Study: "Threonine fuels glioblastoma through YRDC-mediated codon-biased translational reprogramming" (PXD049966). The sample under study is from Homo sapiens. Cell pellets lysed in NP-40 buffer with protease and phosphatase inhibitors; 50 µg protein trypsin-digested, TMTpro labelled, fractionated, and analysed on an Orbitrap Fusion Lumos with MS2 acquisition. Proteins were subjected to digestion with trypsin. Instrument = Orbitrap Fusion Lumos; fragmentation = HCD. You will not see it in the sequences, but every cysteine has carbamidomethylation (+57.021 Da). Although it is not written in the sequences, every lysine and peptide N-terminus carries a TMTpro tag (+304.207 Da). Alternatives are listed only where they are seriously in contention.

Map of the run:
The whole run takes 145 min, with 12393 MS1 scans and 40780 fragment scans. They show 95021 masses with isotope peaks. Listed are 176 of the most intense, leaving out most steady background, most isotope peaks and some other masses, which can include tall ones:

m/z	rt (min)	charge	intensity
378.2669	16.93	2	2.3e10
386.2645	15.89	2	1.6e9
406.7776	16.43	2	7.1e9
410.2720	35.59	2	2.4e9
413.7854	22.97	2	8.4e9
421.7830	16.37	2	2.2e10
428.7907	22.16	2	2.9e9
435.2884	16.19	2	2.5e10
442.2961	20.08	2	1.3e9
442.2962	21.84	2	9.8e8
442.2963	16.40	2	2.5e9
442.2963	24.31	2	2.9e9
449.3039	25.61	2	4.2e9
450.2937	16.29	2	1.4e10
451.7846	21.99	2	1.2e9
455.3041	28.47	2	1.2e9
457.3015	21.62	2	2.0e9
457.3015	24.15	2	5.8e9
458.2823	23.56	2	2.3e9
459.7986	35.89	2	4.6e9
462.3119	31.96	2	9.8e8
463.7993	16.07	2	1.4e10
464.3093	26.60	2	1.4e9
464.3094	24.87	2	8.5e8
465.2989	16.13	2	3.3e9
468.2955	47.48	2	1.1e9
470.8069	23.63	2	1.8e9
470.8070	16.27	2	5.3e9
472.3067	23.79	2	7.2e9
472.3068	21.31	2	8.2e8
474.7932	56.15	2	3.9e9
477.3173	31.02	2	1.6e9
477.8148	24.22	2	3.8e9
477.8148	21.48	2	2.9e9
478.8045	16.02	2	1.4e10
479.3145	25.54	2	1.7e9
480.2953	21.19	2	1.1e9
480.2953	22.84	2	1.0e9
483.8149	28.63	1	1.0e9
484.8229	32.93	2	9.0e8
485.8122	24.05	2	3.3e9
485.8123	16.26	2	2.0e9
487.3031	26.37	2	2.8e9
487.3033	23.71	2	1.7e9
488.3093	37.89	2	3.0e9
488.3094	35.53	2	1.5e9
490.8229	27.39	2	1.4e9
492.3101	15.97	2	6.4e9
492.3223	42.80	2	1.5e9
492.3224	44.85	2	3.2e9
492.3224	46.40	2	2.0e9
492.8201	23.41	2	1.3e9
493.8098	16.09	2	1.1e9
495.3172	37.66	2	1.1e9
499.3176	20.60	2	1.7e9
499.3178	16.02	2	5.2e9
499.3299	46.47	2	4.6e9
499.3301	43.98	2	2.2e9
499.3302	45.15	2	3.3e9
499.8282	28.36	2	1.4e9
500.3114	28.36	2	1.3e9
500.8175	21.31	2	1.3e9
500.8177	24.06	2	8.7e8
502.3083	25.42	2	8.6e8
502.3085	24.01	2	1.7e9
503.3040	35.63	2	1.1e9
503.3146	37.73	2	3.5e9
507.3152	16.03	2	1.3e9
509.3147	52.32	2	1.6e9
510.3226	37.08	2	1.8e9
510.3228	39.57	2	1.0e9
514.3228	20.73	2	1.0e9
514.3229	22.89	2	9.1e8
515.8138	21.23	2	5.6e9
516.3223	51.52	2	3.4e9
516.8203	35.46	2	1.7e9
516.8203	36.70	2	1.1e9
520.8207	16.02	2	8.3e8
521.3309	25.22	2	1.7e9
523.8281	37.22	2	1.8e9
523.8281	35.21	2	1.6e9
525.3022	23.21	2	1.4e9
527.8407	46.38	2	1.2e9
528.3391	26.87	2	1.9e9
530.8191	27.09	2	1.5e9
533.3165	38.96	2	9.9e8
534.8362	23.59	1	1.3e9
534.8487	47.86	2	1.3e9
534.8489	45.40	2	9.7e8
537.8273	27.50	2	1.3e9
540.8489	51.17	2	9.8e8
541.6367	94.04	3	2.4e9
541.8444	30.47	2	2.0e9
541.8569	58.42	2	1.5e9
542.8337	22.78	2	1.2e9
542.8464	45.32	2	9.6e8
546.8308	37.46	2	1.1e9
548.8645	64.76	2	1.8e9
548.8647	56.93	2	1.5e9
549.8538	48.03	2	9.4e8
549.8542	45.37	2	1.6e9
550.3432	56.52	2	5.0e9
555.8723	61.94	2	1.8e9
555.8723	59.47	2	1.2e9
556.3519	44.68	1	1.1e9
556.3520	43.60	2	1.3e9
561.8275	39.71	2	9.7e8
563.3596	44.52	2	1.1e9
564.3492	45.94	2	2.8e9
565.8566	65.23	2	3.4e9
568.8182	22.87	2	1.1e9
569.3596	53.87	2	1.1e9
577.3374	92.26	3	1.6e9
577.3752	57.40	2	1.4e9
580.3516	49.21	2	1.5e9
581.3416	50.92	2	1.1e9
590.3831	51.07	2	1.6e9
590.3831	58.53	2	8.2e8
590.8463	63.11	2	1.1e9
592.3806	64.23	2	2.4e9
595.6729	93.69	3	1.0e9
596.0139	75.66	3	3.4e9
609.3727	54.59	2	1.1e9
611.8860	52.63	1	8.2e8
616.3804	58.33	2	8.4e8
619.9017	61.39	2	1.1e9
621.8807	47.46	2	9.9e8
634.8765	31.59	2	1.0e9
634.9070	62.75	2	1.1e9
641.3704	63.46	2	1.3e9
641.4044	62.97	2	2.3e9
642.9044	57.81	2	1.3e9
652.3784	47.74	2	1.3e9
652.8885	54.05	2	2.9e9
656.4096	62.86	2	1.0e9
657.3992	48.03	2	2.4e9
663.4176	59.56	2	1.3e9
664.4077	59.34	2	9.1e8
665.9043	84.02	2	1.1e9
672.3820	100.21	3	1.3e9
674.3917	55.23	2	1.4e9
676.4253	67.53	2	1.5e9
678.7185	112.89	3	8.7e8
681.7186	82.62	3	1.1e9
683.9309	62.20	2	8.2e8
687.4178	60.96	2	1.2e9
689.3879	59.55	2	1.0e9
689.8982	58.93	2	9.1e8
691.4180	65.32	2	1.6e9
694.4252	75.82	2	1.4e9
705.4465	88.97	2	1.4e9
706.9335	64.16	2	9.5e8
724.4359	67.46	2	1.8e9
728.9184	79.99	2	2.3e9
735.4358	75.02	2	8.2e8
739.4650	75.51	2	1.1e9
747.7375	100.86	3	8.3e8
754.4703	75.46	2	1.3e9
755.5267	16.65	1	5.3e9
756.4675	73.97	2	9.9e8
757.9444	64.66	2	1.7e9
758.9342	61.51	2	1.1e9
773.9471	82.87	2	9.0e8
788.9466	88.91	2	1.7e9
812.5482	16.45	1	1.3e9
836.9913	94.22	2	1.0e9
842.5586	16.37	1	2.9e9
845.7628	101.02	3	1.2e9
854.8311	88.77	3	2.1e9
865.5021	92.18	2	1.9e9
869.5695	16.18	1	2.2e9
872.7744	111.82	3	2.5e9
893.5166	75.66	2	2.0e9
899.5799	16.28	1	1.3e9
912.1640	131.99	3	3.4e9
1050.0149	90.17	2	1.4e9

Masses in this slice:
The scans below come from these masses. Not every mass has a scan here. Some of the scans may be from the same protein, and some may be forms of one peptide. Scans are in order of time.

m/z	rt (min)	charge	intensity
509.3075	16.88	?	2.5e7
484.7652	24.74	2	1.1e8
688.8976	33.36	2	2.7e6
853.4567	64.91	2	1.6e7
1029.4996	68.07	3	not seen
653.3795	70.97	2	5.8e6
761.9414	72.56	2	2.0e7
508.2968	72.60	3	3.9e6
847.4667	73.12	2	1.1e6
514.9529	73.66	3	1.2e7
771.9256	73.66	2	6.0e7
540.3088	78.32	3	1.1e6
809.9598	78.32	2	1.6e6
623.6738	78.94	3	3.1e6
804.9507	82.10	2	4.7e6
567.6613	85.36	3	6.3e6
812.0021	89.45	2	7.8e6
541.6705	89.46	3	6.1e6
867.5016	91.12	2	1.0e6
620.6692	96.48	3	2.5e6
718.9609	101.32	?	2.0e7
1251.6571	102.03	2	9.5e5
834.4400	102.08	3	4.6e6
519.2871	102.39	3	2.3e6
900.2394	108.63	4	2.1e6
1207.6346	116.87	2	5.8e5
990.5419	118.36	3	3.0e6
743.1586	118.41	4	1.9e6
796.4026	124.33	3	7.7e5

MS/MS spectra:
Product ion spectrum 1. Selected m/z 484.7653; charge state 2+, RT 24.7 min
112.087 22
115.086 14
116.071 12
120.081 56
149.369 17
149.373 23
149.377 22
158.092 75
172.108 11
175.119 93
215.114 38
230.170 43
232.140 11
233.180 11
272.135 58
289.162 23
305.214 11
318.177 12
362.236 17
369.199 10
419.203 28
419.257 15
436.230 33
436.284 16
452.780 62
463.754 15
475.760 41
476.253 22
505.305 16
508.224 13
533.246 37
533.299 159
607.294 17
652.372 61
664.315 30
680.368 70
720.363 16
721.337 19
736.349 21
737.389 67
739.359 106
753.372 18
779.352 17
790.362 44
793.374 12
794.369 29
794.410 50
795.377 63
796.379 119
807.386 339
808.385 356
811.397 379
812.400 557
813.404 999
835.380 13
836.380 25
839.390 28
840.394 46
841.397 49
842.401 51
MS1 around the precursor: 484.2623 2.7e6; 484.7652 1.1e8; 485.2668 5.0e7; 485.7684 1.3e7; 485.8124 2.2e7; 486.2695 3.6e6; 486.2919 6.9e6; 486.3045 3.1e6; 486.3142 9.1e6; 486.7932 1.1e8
Proposed peptide: GGNFGGR [99%]
Identified fragments:
112.087 → immonium R-NH3
120.081 → immonium F
158.092 → y1-NH3
175.119 → y1
215.114 → y2-NH3
232.140 → y2
272.135 → y3-NH3
289.162 → y3
305.214 → whole tag
362.236 → b1
419.203 → y4-NH3
419.257 → b2
436.230 → y4
475.760 → precursor-H2O(2+)
476.253 → precursor-NH3(2+)
505.305 → a3
533.246 → y5-NH3
533.299 → b3
607.294 → y6
652.372 → a4
680.368 → b4
720.363 → b5-NH3
737.389 → b5
794.410 → b6

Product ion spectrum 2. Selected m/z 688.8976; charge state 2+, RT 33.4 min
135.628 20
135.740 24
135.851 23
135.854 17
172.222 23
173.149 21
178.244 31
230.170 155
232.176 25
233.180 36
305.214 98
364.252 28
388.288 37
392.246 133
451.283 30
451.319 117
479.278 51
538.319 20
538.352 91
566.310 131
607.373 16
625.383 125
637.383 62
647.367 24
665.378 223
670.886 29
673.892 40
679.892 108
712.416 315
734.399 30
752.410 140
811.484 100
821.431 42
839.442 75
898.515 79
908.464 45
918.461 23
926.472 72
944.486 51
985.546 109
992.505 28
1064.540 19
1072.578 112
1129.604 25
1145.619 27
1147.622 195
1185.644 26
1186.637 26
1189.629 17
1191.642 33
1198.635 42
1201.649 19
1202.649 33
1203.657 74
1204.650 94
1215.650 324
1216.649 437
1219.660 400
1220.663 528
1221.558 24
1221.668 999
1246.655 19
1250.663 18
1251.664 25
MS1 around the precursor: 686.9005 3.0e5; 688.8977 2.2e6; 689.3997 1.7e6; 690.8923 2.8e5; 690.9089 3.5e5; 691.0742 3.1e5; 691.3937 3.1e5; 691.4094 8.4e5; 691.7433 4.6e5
Proposed peptide: SSSVSSSK [99%]
Identified fragments:
305.214 → whole tag
364.252 → a1
392.246 → b1
451.283 → a2
451.319 → y1
479.278 → b2
538.319 → a3
538.352 → y2
566.310 → b3
607.373 → y3-H2O
625.383 → y3
637.383 → a4
647.367 → b4-H2O
665.378 → b4
679.892 → precursor-H2O(2+)
712.416 → y4
734.399 → b5-H2O
752.410 → b5
811.484 → y5
821.431 → b6-H2O
839.442 → b6
898.515 → y6
908.464 → b7-H2O
926.472 → b7
985.546 → y7

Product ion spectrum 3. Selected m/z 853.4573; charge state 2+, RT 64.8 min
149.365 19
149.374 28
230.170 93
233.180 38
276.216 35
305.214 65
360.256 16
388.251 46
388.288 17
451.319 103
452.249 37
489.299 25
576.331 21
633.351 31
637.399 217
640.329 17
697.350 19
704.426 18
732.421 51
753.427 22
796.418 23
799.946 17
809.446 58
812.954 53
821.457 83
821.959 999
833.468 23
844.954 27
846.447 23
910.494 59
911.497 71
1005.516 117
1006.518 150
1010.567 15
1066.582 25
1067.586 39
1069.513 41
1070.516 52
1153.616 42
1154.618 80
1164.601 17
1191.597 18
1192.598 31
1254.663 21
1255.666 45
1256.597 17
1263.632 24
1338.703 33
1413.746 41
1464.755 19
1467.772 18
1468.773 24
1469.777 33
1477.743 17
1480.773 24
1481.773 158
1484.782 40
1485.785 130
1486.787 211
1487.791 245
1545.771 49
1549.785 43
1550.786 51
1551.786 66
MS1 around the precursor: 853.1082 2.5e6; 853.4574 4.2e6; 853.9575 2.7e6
Proposed peptide: M[+15.9949]TSGVTGDWK [99%]
Identified fragments:
305.214 → whole tag
451.319 → y1
452.249 → b1
489.299 → b2-CH4SO
576.331 → b3-CH4SO
633.351 → b4-CH4SO
637.399 → y2
640.329 → b3
697.350 → b4
732.421 → b5-CH4SO
796.418 → b5
809.446 → y4
821.457 → precursor-CH4SO(2+)
833.468 → b6-CH4SO
910.494 → y5
1005.516 → b8-CH4SO
1066.582 → y7
1069.513 → b8
1070.516 → b8 isotope
1153.616 → y8
1191.597 → b9-CH4SO
1254.663 → y9

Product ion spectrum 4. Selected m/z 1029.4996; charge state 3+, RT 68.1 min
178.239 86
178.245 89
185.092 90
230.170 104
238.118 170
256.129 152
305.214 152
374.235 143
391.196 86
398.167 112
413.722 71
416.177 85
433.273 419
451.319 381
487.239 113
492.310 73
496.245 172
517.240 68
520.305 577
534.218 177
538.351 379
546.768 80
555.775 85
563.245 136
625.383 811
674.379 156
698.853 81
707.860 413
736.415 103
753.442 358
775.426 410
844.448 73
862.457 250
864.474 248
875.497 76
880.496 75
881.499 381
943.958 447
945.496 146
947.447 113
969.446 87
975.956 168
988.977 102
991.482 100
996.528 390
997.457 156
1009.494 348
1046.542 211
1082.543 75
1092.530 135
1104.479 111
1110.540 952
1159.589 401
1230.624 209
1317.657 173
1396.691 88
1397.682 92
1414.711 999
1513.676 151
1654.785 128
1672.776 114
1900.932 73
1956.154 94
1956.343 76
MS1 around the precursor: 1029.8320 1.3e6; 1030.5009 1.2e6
Proposed peptide: QSPGTSM[+15.9949]TPSSGSFPSAYDQQSSK [99%]
Identified fragments:
185.092 → internal SP
238.118 → internal PGT-H2O
256.129 → internal PGT
305.214 → whole tag
416.177 → internal PSSGS
433.273 → b1
451.319 → y1
492.310 → a2
520.305 → b2
534.218 → internal PSAYD
538.351 → y2
563.245 → internal PSSGSF
625.383 → y3
674.379 → b4
698.853 → y10-H2O(2+)
707.860 → y10(2+)
736.415 → y4-NH3
753.442 → y4
775.426 → b5
844.448 → b6-H2O
862.457 → b6
864.474 → y5-NH3
881.499 → y5
945.496 → b7-CH4SO
988.977 → y16(2+)
991.482 → b7-H2O
996.528 → y6
1009.494 → b7
1046.542 → b8-CH4SO
1082.543 → a8
1092.530 → b8-H2O
1110.540 → b8
1159.589 → y7
1230.624 → y8
1317.657 → y9
1396.691 → y10-H2O
1397.682 → y10-NH3
1414.711 → y10
1672.776 → b14

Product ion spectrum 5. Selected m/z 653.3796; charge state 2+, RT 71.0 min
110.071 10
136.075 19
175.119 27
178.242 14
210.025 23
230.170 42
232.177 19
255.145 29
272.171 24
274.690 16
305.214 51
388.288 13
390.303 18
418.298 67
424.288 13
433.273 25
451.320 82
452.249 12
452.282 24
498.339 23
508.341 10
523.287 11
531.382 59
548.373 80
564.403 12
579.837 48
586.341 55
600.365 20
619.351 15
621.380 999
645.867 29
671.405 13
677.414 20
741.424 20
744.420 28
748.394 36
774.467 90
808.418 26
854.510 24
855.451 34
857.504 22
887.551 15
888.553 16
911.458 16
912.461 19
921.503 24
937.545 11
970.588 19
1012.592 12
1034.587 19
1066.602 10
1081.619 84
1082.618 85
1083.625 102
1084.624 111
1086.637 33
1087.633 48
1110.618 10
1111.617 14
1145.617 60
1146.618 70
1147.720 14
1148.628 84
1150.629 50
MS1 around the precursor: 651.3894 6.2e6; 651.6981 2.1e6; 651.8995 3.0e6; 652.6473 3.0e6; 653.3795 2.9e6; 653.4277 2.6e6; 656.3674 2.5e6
Proposed peptide: M[+15.9949]LGGEIIPR [85%]; none of these [15%]
Identified fragments:
175.119 → y1
255.145 → y2-NH3
272.171 → y2
305.214 → whole tag
452.249 → b1
498.339 → y4
621.380 → precursor-CH4SO(2+)
741.424 → y7
744.420 → b5-CH4SO
808.418 → b5
854.510 → y8
857.504 → b6-CH4SO
921.503 → b6
970.588 → b7-CH4SO
1034.587 → b7

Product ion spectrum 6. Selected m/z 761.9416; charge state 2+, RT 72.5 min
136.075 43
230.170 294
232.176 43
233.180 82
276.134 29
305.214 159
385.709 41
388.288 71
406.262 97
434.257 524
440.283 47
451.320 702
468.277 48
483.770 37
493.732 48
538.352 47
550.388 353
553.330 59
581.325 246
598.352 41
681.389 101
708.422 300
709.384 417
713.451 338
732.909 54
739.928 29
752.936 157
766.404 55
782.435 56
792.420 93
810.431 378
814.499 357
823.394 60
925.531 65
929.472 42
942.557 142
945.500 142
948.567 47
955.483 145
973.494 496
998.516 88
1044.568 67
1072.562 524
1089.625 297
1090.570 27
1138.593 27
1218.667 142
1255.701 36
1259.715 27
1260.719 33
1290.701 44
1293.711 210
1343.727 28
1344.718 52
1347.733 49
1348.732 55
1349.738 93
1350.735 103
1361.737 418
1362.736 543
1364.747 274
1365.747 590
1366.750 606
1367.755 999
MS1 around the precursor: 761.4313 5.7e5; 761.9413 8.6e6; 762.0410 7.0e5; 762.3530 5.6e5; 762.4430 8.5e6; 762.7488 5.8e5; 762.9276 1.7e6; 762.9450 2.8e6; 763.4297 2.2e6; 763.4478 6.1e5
Proposed peptide: EFQTYVK [99%]
Identified fragments:
136.075 → immonium Y
276.134 → internal FQ
305.214 → whole tag
406.262 → a1
434.257 → b1
451.320 → y1
550.388 → y2
553.330 → a2
581.325 → b2
681.389 → a3
709.384 → b3
713.451 → y3
752.936 → precursor-H2O(2+)
782.435 → a4
792.420 → b4-H2O
810.431 → b4
814.499 → y4
925.531 → y5-NH3
942.557 → y5
945.500 → a5
955.483 → b5-H2O
973.494 → b5
1044.568 → a6
1072.562 → b6
1089.625 → y6

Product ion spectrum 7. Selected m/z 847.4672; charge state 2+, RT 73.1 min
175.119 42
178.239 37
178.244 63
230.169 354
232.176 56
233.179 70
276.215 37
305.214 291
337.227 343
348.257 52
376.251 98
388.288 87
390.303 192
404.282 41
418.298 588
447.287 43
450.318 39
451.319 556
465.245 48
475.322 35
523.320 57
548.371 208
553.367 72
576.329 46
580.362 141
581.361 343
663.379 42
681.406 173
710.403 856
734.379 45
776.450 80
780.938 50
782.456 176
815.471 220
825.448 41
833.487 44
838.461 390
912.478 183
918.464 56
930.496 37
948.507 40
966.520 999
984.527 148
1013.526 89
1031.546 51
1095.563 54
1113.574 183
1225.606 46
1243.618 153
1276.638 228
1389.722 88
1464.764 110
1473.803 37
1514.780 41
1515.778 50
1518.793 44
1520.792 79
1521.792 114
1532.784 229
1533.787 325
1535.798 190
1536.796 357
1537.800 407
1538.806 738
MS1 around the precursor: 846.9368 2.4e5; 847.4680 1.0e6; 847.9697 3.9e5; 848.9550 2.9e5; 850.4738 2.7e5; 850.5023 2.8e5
Proposed peptide: LYEW[+15.9949]TTEK [90%]
Identified fragments:
305.214 → whole tag
390.303 → a1
418.298 → b1
451.319 → y1
553.367 → a2
580.362 → y2
581.361 → b2
681.406 → y3
710.403 → b3
782.456 → y4
838.461 → precursor-H2O(2+)
912.478 → b4
966.520 → y5-H2O
984.527 → y5
1013.526 → b5
1095.563 → y6-H2O
1113.574 → y6
1225.606 → b7-H2O
1243.618 → b7
1276.638 → y7

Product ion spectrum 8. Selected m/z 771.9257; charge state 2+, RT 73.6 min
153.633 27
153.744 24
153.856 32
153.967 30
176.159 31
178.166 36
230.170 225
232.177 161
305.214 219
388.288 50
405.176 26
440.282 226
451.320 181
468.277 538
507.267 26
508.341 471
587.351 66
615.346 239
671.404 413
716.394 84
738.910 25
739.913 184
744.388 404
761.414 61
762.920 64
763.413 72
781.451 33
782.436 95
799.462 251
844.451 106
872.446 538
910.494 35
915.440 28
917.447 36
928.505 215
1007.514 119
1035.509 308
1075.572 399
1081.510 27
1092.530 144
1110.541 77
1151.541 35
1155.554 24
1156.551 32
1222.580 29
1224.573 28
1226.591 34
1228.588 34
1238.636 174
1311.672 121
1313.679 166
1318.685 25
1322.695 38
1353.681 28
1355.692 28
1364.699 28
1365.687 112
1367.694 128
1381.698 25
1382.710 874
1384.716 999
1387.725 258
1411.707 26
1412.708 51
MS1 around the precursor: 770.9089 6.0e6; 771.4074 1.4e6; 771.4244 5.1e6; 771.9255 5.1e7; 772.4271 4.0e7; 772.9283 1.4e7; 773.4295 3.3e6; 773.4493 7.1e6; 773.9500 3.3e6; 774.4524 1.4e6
Proposed peptide: YFEQYGK [99%]
Identified fragments:
305.214 → whole tag
405.176 → internal FEQ
440.282 → a1
451.320 → y1
468.277 → b1
508.341 → y2
587.351 → a2
615.346 → b2
671.404 → y3
716.394 → a3
744.388 → b3
762.920 → precursor-H2O(2+)
763.413 → precursor-NH3(2+)
781.451 → y4-H2O
782.436 → y4-NH3
799.462 → y4
844.451 → a4
872.446 → b4
910.494 → y5-H2O
928.505 → y5
1007.514 → a5
1035.509 → b5
1075.572 → y6
1092.530 → b6

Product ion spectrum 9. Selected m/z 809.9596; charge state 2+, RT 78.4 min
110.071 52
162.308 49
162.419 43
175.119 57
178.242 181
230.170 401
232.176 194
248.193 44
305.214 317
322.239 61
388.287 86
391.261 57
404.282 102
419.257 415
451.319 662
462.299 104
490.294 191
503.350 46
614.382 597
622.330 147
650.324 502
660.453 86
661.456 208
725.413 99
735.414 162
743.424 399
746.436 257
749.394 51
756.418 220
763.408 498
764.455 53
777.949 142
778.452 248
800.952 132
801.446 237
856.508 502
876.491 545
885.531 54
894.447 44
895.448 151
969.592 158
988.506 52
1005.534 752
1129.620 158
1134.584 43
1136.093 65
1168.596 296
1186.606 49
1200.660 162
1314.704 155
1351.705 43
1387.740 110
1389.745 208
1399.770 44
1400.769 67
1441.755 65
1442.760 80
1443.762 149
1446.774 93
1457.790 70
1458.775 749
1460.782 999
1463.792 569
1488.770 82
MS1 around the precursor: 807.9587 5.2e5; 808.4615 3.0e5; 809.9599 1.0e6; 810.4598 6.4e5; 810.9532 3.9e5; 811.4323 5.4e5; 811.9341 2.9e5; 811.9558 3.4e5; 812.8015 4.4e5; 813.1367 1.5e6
Proposed peptide: NACILEYK [99%]
Identified fragments:
305.214 → whole tag
391.261 → a1
419.257 → b1
451.319 → y1
462.299 → a2
490.294 → b2
614.382 → y2
622.330 → a3
650.324 → b3
725.413 → y3-H2O
735.414 → a4
743.424 → y3
763.408 → b4
800.952 → precursor-H2O(2+)
801.446 → precursor-NH3(2+)
856.508 → y4
876.491 → b5
969.592 → y5
988.506 → b6-NH3
1005.534 → b6
1129.620 → y6
1168.596 → b7
1200.660 → y7

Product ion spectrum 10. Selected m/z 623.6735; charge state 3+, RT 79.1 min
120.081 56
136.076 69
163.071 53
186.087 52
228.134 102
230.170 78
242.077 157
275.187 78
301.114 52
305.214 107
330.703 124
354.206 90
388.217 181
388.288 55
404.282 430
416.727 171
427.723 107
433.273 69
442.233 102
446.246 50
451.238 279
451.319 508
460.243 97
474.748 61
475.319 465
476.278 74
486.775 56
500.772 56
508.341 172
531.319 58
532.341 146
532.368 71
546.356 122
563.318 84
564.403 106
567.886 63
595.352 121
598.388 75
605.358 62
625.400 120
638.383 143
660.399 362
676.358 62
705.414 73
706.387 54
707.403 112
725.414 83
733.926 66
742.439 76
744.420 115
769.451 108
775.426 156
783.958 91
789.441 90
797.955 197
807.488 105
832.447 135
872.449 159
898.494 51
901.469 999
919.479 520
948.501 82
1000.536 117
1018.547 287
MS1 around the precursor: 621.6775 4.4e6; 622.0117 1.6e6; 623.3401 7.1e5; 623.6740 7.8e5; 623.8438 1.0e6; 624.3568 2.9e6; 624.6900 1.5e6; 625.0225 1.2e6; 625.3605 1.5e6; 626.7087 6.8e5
Proposed peptide: AVYSM[+15.9949]VEFNGK [95%]
Identified fragments:
120.081 → immonium F
136.076 → immonium Y
305.214 → whole tag
451.319 → y1
475.319 → b2
508.341 → y2
605.358 → y3-NH3
638.383 → b3
707.403 → b4-H2O
725.414 → b4
769.451 → y4
872.449 → b5
898.494 → y5

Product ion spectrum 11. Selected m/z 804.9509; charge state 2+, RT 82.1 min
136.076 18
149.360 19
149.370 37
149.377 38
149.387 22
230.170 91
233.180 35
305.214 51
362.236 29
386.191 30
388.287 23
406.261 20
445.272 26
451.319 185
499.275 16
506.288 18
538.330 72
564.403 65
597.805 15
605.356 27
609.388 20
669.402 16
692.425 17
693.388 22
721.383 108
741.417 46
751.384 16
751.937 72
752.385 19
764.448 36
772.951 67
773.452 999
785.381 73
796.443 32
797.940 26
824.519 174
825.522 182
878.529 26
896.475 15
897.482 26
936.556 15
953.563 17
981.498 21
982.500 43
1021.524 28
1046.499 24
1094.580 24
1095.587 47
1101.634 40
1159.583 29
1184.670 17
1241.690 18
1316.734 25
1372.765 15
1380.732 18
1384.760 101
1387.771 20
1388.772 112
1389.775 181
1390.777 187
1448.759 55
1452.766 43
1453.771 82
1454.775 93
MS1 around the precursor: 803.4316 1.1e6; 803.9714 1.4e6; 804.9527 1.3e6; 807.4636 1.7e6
Proposed peptide: GM[+15.9949]FEPYLK [90%]
Identified fragments:
136.076 → immonium Y
305.214 → whole tag
362.236 → b1
445.272 → b2-CH4SO
451.319 → y1
564.403 → y2
721.383 → b4-CH4SO
772.951 → precursor-CH4SO(2+)
785.381 → b4
796.443 → precursor-NH3(2+)
824.519 → y4
825.522 → y4 isotope
953.563 → y5
981.498 → b6-CH4SO
1094.580 → b7-CH4SO

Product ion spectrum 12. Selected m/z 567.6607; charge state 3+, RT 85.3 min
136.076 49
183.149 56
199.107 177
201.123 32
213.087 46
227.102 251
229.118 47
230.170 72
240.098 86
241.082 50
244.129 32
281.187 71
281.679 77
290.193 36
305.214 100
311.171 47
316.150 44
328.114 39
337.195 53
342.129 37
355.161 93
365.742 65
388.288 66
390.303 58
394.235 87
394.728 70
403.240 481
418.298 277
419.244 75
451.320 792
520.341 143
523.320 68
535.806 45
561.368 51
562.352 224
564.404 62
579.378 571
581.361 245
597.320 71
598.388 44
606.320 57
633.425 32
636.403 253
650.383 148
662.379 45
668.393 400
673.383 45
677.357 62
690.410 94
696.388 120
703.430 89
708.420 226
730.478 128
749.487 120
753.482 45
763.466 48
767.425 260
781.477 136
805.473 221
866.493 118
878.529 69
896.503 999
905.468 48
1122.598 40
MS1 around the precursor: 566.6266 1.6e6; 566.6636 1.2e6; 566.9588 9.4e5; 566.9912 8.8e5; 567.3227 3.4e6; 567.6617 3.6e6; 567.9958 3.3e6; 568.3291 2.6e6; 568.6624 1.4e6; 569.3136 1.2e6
Proposed peptide: LYSLDPEQK [99%]
Identified fragments:
136.076 → immonium Y
199.107 → internal PE-CO
201.123 → internal SL
213.087 → internal DP
227.102 → internal PE
229.118 → internal LD
281.679 → y2-NH3(2+)
290.193 → y2(2+)
305.214 → whole tag
316.150 → internal SLD
342.129 → internal DPE
355.161 → internal PEQ
390.303 → a1
394.235 → y4-H2O(2+)
394.728 → y4-NH3(2+)
403.240 → y4(2+)
418.298 → b1
451.320 → y1
561.368 → y2-H2O
562.352 → y2-NH3
579.378 → y2
581.361 → b2
650.383 → b3-H2O
668.393 → b3
690.410 → y3-H2O
708.420 → y3
753.482 → a4
763.466 → b4-H2O
781.477 → b4
805.473 → y4
896.503 → b5
1122.598 → b7

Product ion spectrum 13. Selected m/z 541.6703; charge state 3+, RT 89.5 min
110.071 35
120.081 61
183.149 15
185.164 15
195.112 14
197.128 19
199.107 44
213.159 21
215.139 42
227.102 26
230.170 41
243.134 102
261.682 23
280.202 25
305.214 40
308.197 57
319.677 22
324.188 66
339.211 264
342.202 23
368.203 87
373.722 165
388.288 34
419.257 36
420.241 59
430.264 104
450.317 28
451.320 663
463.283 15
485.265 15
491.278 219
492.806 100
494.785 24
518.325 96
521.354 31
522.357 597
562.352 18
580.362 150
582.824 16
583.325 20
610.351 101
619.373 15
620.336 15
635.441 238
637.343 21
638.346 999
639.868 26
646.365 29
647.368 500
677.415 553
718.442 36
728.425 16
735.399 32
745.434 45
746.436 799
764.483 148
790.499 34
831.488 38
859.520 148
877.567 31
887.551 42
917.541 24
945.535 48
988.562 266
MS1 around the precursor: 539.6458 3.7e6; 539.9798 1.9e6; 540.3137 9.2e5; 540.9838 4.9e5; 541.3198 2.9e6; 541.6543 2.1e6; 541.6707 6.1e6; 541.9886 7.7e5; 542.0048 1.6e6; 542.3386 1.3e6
Proposed peptide: NVEVIELAK [99%]
Identified fragments:
185.164 → internal VI-CO
213.159 → internal VI
215.139 → internal IE-CO
243.134 → internal IE
261.682 → y2(2+)
305.214 → whole tag
342.202 → internal EVI
419.257 → b1
451.320 → y1
518.325 → b2
522.357 → y2
619.373 → a3
635.441 → y3
647.368 → b3
718.442 → a4
728.425 → b4-H2O
746.436 → b4
764.483 → y4
859.520 → b5
877.567 → y5
988.562 → b6
Looks chimeric with: DAFPPLPEK (3+), giving b2 491.278, y2 580.362, b3 638.346, y3 677.415, b4 735.399, y4 790.499, y5 887.551, b6 945.535

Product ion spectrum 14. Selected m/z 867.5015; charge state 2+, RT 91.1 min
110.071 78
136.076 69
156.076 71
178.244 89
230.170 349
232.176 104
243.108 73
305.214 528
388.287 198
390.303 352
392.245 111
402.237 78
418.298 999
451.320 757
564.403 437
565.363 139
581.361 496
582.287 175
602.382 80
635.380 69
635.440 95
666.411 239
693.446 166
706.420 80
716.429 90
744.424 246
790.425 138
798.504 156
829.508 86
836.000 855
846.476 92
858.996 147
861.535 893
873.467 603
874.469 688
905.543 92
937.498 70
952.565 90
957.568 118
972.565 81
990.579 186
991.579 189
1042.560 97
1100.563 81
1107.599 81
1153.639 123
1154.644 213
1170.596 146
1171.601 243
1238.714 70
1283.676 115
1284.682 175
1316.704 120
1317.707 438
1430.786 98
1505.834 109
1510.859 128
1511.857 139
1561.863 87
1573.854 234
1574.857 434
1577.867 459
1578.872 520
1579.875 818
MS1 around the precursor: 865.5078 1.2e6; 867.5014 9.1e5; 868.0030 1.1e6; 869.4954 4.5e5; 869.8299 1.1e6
Proposed peptide: LYYEPAELK [99%]
Identified fragments:
136.076 → immonium Y
305.214 → whole tag
390.303 → a1
418.298 → b1
451.320 → y1
564.403 → y2
581.361 → b2
693.446 → y3
716.429 → a3
744.424 → b3
858.996 → precursor-NH3(2+)
861.535 → y5
873.467 → b4
972.565 → y6-H2O
990.579 → y6
991.579 → y6 isotope
1153.639 → y7
1170.596 → b7
1283.676 → b8
1284.682 → b8 isotope
1316.704 → y8

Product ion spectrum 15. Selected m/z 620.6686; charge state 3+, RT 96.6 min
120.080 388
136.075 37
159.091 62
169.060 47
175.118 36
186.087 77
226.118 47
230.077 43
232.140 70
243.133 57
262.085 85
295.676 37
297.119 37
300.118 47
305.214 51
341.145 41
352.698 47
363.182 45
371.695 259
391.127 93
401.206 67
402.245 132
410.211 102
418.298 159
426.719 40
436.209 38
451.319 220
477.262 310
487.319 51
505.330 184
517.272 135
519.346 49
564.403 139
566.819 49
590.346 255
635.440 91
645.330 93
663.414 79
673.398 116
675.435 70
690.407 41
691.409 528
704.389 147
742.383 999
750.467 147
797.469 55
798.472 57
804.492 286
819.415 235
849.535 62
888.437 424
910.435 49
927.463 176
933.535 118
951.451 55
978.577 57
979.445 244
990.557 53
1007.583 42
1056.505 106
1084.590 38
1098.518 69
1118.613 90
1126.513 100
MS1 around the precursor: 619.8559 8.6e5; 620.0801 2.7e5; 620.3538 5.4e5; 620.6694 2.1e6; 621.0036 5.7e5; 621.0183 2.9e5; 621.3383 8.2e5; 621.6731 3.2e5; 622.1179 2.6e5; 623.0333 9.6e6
Proposed peptide: ISWLEGQPQDAVGR [99%]
Identified fragments:
159.091 → immonium W
175.118 → y1
186.087 → internal GQ
226.118 → internal QP
232.140 → y2
243.133 → internal LE
305.214 → whole tag
341.145 → internal PQD
363.182 → y7-NH3(2+)
371.695 → y7(2+)
402.245 → y4
418.298 → b1
426.719 → y8-H2O(2+)
487.319 → b2-H2O
505.330 → b2
517.272 → y5
645.330 → y6
663.414 → a3
673.398 → b3-H2O
691.409 → b3
742.383 → y7
804.492 → b4
910.435 → y9-NH3
927.463 → y9
933.535 → b5
990.557 → b6
1056.505 → y10
1118.613 → b7

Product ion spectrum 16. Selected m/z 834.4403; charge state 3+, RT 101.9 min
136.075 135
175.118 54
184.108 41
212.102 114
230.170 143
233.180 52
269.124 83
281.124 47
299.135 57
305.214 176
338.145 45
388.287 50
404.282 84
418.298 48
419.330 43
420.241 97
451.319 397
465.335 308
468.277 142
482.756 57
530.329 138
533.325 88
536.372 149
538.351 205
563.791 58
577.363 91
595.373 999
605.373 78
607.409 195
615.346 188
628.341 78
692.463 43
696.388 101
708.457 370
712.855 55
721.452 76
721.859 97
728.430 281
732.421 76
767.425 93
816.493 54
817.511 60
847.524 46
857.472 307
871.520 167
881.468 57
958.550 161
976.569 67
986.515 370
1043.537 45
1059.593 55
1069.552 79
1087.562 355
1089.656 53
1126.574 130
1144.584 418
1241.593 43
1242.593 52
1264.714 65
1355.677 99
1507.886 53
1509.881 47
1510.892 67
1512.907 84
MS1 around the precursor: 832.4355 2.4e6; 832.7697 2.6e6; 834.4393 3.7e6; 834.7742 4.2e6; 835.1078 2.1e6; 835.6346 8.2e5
Proposed peptide: YFLEETGPNSTSYLGSK [99%]
Identified fragments:
136.075 → immonium Y
184.108 → internal PN-CO
212.102 → internal PN
269.124 → internal GPN
281.124 → internal PNS-H2O
299.135 → internal PNS
305.214 → whole tag
451.319 → y1
468.277 → b1
538.351 → y2
577.363 → y3-H2O
595.373 → y3
615.346 → b2
708.457 → y4
728.430 → b3
857.472 → b4
871.520 → y5
958.550 → y6
986.515 → b5
1059.593 → y7
1069.552 → b6-H2O
1087.562 → b6
1126.574 → b7-H2O
1144.584 → b7
1355.677 → b9

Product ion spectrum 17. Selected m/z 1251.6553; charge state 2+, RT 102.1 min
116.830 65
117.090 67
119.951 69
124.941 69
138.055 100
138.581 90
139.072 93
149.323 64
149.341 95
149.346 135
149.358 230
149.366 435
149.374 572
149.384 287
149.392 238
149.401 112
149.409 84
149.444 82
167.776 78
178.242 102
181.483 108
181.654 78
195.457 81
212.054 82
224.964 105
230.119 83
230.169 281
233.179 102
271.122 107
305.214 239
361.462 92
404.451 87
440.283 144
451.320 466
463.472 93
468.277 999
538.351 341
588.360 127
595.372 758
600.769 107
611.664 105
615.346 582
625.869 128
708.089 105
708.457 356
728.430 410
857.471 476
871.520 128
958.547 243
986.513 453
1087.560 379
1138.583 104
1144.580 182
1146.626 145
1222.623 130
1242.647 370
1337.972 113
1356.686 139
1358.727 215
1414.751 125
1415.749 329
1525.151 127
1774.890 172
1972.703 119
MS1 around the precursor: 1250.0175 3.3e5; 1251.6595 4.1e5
Proposed peptide: YFLEETGPNSTSYLGSK picked at isotope +1 [85%]; YFLEETGPN[+0.9840]STSYLGSK [10%]
The 1 Da shift has two readings: isotope or deamidation.
Identified fragments (first sequence):
305.214 → whole tag
440.283 → a1
451.320 → y1
468.277 → b1
538.351 → y2
595.372 → y3
615.346 → b2
708.457 → y4
728.430 → b3
857.471 → b4
871.520 → y5
958.547 → y6
986.513 → b5
1087.560 → b6
1144.580 → b7
1146.626 → y8
1242.647 → precursor-NH3(2+)
1414.751 → y11
1415.749 → y11 isotope

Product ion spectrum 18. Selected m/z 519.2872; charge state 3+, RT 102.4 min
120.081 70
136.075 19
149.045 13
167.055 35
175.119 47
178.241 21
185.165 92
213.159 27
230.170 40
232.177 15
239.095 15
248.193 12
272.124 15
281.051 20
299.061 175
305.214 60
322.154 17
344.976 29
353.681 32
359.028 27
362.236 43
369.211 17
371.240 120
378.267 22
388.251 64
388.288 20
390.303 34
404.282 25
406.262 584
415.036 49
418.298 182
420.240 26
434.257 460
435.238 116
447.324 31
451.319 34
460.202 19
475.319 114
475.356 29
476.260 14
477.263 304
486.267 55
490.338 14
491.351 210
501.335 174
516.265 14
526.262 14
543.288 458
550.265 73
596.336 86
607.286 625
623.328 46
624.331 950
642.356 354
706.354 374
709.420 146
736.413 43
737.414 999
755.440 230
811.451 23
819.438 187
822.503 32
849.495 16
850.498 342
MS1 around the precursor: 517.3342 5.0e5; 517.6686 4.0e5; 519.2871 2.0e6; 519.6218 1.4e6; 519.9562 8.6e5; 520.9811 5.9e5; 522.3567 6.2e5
Proposed peptide: GDFILVGDLM[+15.9949]R [99%]
Identified fragments:
120.081 → immonium F
175.119 → y1
185.165 → internal LV-CO
213.159 → internal LV
272.124 → internal VGD
305.214 → whole tag
322.154 → y2
353.681 → y6(2+)
362.236 → b1
371.240 → y3-CH4SO
435.238 → y3
477.263 → b2
486.267 → y4-CH4SO
543.288 → y5-CH4SO
550.265 → y4
596.336 → a3
607.286 → y5
624.331 → b3
642.356 → y6-CH4SO
706.354 → y6
709.420 → a4
737.414 → b4
755.440 → y7-CH4SO
819.438 → y7
822.503 → a5
850.498 → b5

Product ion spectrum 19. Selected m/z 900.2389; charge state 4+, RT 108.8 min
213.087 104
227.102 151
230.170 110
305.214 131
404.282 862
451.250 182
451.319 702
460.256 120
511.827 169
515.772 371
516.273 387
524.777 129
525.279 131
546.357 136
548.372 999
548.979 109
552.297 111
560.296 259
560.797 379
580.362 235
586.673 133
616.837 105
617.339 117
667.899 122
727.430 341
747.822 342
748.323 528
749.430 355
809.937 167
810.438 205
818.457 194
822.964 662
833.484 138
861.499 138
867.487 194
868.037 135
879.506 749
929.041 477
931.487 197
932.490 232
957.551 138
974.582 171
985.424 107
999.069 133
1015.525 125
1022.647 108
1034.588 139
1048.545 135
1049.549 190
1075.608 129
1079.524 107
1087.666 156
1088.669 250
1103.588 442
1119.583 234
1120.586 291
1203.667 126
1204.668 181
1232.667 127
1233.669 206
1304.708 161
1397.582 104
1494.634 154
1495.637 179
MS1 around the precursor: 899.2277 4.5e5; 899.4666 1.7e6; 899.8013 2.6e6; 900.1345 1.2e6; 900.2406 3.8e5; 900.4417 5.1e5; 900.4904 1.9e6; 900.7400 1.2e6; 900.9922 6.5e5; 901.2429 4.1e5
Proposed peptide: LGKDPNTYFIVGTAM[+15.9949]VYPEEAEPK [90%]
Identified fragments:
305.214 → whole tag
451.319 → y1
511.827 → b4(2+)
548.372 → y2
552.297 → y7(2+)
667.899 → b7(2+)
749.430 → b8(2+)
822.964 → b9(2+)
879.506 → b10(2+)
929.041 → b11(2+)
957.551 → b12(2+)
999.069 → b13-H2O(2+)
1022.647 → b4
1034.588 → b14-H2O(2+)
1103.588 → y7
Looks chimeric with: VPSTETEALASNLM[+15.9949]GM[+15.9949]FEK (3+), giving y2 580.362, y3 727.430, b5 818.457, y5 931.487, b7 1048.545, b8 1119.583, b9 1232.667

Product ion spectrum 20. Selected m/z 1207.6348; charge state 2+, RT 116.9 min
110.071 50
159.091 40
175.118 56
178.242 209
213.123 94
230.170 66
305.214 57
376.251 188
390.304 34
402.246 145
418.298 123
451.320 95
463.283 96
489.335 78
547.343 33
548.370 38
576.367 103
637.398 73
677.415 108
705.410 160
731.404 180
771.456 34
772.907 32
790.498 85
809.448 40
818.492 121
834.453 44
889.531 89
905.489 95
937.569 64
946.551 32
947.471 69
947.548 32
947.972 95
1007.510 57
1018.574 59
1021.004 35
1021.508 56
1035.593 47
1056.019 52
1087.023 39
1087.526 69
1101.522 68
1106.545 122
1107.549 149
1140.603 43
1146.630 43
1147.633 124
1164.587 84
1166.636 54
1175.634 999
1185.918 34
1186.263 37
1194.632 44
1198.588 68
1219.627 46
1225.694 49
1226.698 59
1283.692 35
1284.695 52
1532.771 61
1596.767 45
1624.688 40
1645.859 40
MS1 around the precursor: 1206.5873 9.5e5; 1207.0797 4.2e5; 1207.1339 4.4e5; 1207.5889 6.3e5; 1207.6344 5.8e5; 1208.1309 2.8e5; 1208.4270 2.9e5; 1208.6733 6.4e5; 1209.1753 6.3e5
Proposed peptide: ALSEIAGM[+15.9949]TLPYDTLDQVR picked at isotope +1 [99%]
Identified fragments:
175.118 → y1
305.214 → whole tag
376.251 → b1
402.246 → y3
489.335 → b2
548.370 → a3
576.367 → b3
677.415 → a4
705.410 → b4
731.404 → y6
790.498 → a5
818.492 → b5
889.531 → b6
946.551 → b7
947.548 → b7 isotope
1106.545 → y9
1107.549 → y9 isotope
1166.636 → a9
1194.632 → b9
1219.627 → y10

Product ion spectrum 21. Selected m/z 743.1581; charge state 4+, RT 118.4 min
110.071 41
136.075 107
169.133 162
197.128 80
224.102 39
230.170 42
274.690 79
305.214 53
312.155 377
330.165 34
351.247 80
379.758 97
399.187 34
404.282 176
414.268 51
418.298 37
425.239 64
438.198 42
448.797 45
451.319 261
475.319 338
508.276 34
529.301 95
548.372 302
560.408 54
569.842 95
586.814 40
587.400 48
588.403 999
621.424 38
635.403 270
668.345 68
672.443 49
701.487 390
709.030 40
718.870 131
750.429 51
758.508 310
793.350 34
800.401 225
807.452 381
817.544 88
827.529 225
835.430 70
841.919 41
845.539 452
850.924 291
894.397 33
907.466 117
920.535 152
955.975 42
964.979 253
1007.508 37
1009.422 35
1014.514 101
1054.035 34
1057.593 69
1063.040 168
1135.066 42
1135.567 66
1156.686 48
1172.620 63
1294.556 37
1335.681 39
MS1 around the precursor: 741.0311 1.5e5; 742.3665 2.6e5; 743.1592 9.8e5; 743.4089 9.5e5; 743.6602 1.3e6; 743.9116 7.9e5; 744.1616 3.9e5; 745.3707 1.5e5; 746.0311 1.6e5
Proposed peptide: VALIGSPVDLTYTYDHLGDSPK [99%]
Identified fragments:
110.071 → immonium H
136.075 → immonium Y
169.133 → internal PV-CO
197.128 → internal PV
274.690 → y2(2+)
305.214 → whole tag
312.155 → internal PVD
330.165 → internal DLT
399.187 → internal SPVD
404.282 → b1
425.239 → internal PVDL
451.319 → y1
475.319 → b2
529.301 → y7(2+)
548.372 → y2
560.408 → a3
586.814 → y8(2+)
588.403 → b3
635.403 → y3
668.345 → y9(2+)
701.487 → b4
709.030 → y16(3+)
718.870 → y10(2+)
750.429 → y4
758.508 → b5
800.401 → y11(2+)
807.452 → y5
817.544 → a6
827.529 → b6-H2O
841.919 → y12-H2O(2+)
845.539 → b6
850.924 → y12(2+)
907.466 → y13(2+)
920.535 → y6
955.975 → y14-H2O(2+)
964.979 → y14(2+)
1014.514 → y15(2+)
1054.035 → y16-H2O(2+)
1057.593 → y7
1063.040 → y16(2+)
1135.066 → y18(2+)
1135.567 → y18(2+) isotope
1156.686 → b9
1172.620 → y8
1335.681 → y9

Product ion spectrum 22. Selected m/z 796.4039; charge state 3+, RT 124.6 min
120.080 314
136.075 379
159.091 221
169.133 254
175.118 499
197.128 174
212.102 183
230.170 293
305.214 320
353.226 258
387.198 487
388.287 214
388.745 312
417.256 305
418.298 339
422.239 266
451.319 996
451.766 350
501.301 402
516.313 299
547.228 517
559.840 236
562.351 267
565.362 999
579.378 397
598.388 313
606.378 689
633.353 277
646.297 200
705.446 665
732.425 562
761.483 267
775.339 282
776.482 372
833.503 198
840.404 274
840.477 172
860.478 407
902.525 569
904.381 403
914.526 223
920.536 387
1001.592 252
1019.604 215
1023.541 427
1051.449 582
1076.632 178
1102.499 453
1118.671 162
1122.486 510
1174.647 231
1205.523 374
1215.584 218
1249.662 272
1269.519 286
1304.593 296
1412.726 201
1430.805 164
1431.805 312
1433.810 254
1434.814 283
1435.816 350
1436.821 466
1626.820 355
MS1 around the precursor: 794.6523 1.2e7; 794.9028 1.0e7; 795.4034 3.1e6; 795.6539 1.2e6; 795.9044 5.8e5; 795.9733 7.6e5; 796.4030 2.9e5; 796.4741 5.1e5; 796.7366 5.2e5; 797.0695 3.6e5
Proposed peptide: STLVAGSVVM[+15.9949]AFEEVCPDR [99%]
Identified fragments:
120.080 → immonium F
175.118 → y1
305.214 → whole tag
387.198 → y3
547.228 → y4
606.378 → b3
646.297 → y5
705.446 → b4
775.339 → y6
776.482 → b5
833.503 → b6
902.525 → b7-H2O
904.381 → y7
920.536 → b7
1001.592 → b8-H2O
1019.604 → b8
1051.449 → y8
1118.671 → b9
1122.486 → y9
1205.523 → y10-CH4SO
1269.519 → y10
1304.593 → y11-CH4SO

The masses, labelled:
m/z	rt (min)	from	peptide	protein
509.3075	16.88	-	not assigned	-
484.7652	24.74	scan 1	GGNFGGR	HNRNPA1 (or a close relative)
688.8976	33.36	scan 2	SSSVSSSK	DDB1
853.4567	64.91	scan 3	M[+15.9949]TSGVTGDWK	NDUFS1
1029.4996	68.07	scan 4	QSPGTSM[+15.9949]TPSSGSFPSAYDQQSSK	PHKA1
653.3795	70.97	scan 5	M[+15.9949]LGGEIIPR	DDB1
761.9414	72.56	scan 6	EFQTYVK	AP3B1
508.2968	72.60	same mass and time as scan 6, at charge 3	EFQTYVK	AP3B1
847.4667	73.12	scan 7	LYEW[+15.9949]TTEK	DDB1
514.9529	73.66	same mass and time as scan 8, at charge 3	YFEQYGK	HNRNPA1 (or a close relative)
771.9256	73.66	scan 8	YFEQYGK	HNRNPA1 (or a close relative)
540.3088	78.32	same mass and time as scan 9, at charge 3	NACILEYK	DDB1
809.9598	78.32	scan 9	NACILEYK	DDB1
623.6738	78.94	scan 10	AVYSM[+15.9949]VEFNGK	DDB1
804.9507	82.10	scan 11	GM[+15.9949]FEPYLK	AP3B1 (or a close relative)
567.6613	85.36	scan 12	LYSLDPEQK	AP3B1
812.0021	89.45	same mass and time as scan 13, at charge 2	NVEVIELAK	AP3B1
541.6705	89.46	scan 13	NVEVIELAK	AP3B1
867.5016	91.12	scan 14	LYYEPAELK	PHKA1
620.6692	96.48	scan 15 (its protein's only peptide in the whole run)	ISWLEGQPQDAVGR	DNAJC17 (rests on one peptide)
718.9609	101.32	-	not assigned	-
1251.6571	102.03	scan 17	YFLEETGPNSTSYLGSK picked at isotope +1	MLYCD
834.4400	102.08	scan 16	YFLEETGPNSTSYLGSK	MLYCD
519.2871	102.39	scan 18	GDFILVGDLM[+15.9949]R	DDB1
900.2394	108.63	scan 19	LGKDPNTYFIVGTAM[+15.9949]VYPEEAEPK	DDB1
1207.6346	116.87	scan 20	ALSEIAGM[+15.9949]TLPYDTLDQVR picked at isotope +1	NDUFS1
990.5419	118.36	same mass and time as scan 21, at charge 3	VALIGSPVDLTYTYDHLGDSPK	NDUFS1
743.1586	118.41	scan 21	VALIGSPVDLTYTYDHLGDSPK	NDUFS1
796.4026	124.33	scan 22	STLVAGSVVM[+15.9949]AFEEVCPDR	AP3B1

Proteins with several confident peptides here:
- Scans 1 and 8: 2 peptides of Heterogeneous nuclear ribonucleoprotein A1 (HNRNPA1, P09651). These scans cover residues 124-130 and 330-336 of its 372 residues. Each could also come from a close relative.
- Scans 2, 5, 7, 9, 10, 18 and 19: 7 peptides of DNA damage-binding protein 1 (DDB1, Q16531). These scans cover residues 85-92, 581-589, 762-769, 821-844, 869-879, 890-897 and 918-928 of its 1140 residues.
- Scans 3, 20 and 21: 3 peptides of NADH-ubiquinone oxidoreductase 75 kDa subunit, mitochondrial (NDUFS1, P28331). These scans cover residues 429-450, 502-511 and 625-643 of its 727 residues.
- Scans 4 and 14: 2 peptides of Phosphorylase b kinase regulatory subunit alpha, skeletal muscle isoform (PHKA1, P46020). These scans cover residues 311-319 and 1024-1047 of its 1223 residues.
- Scans 6, 11, 12, 13 and 22: 5 peptides of AP-3 complex subunit beta-1 (AP3B1, O00203). These scans cover residues 177-185, 200-218, 366-373, 408-414 and 650-658 of its 1094 residues. 1 of the peptides could also come from a close relative.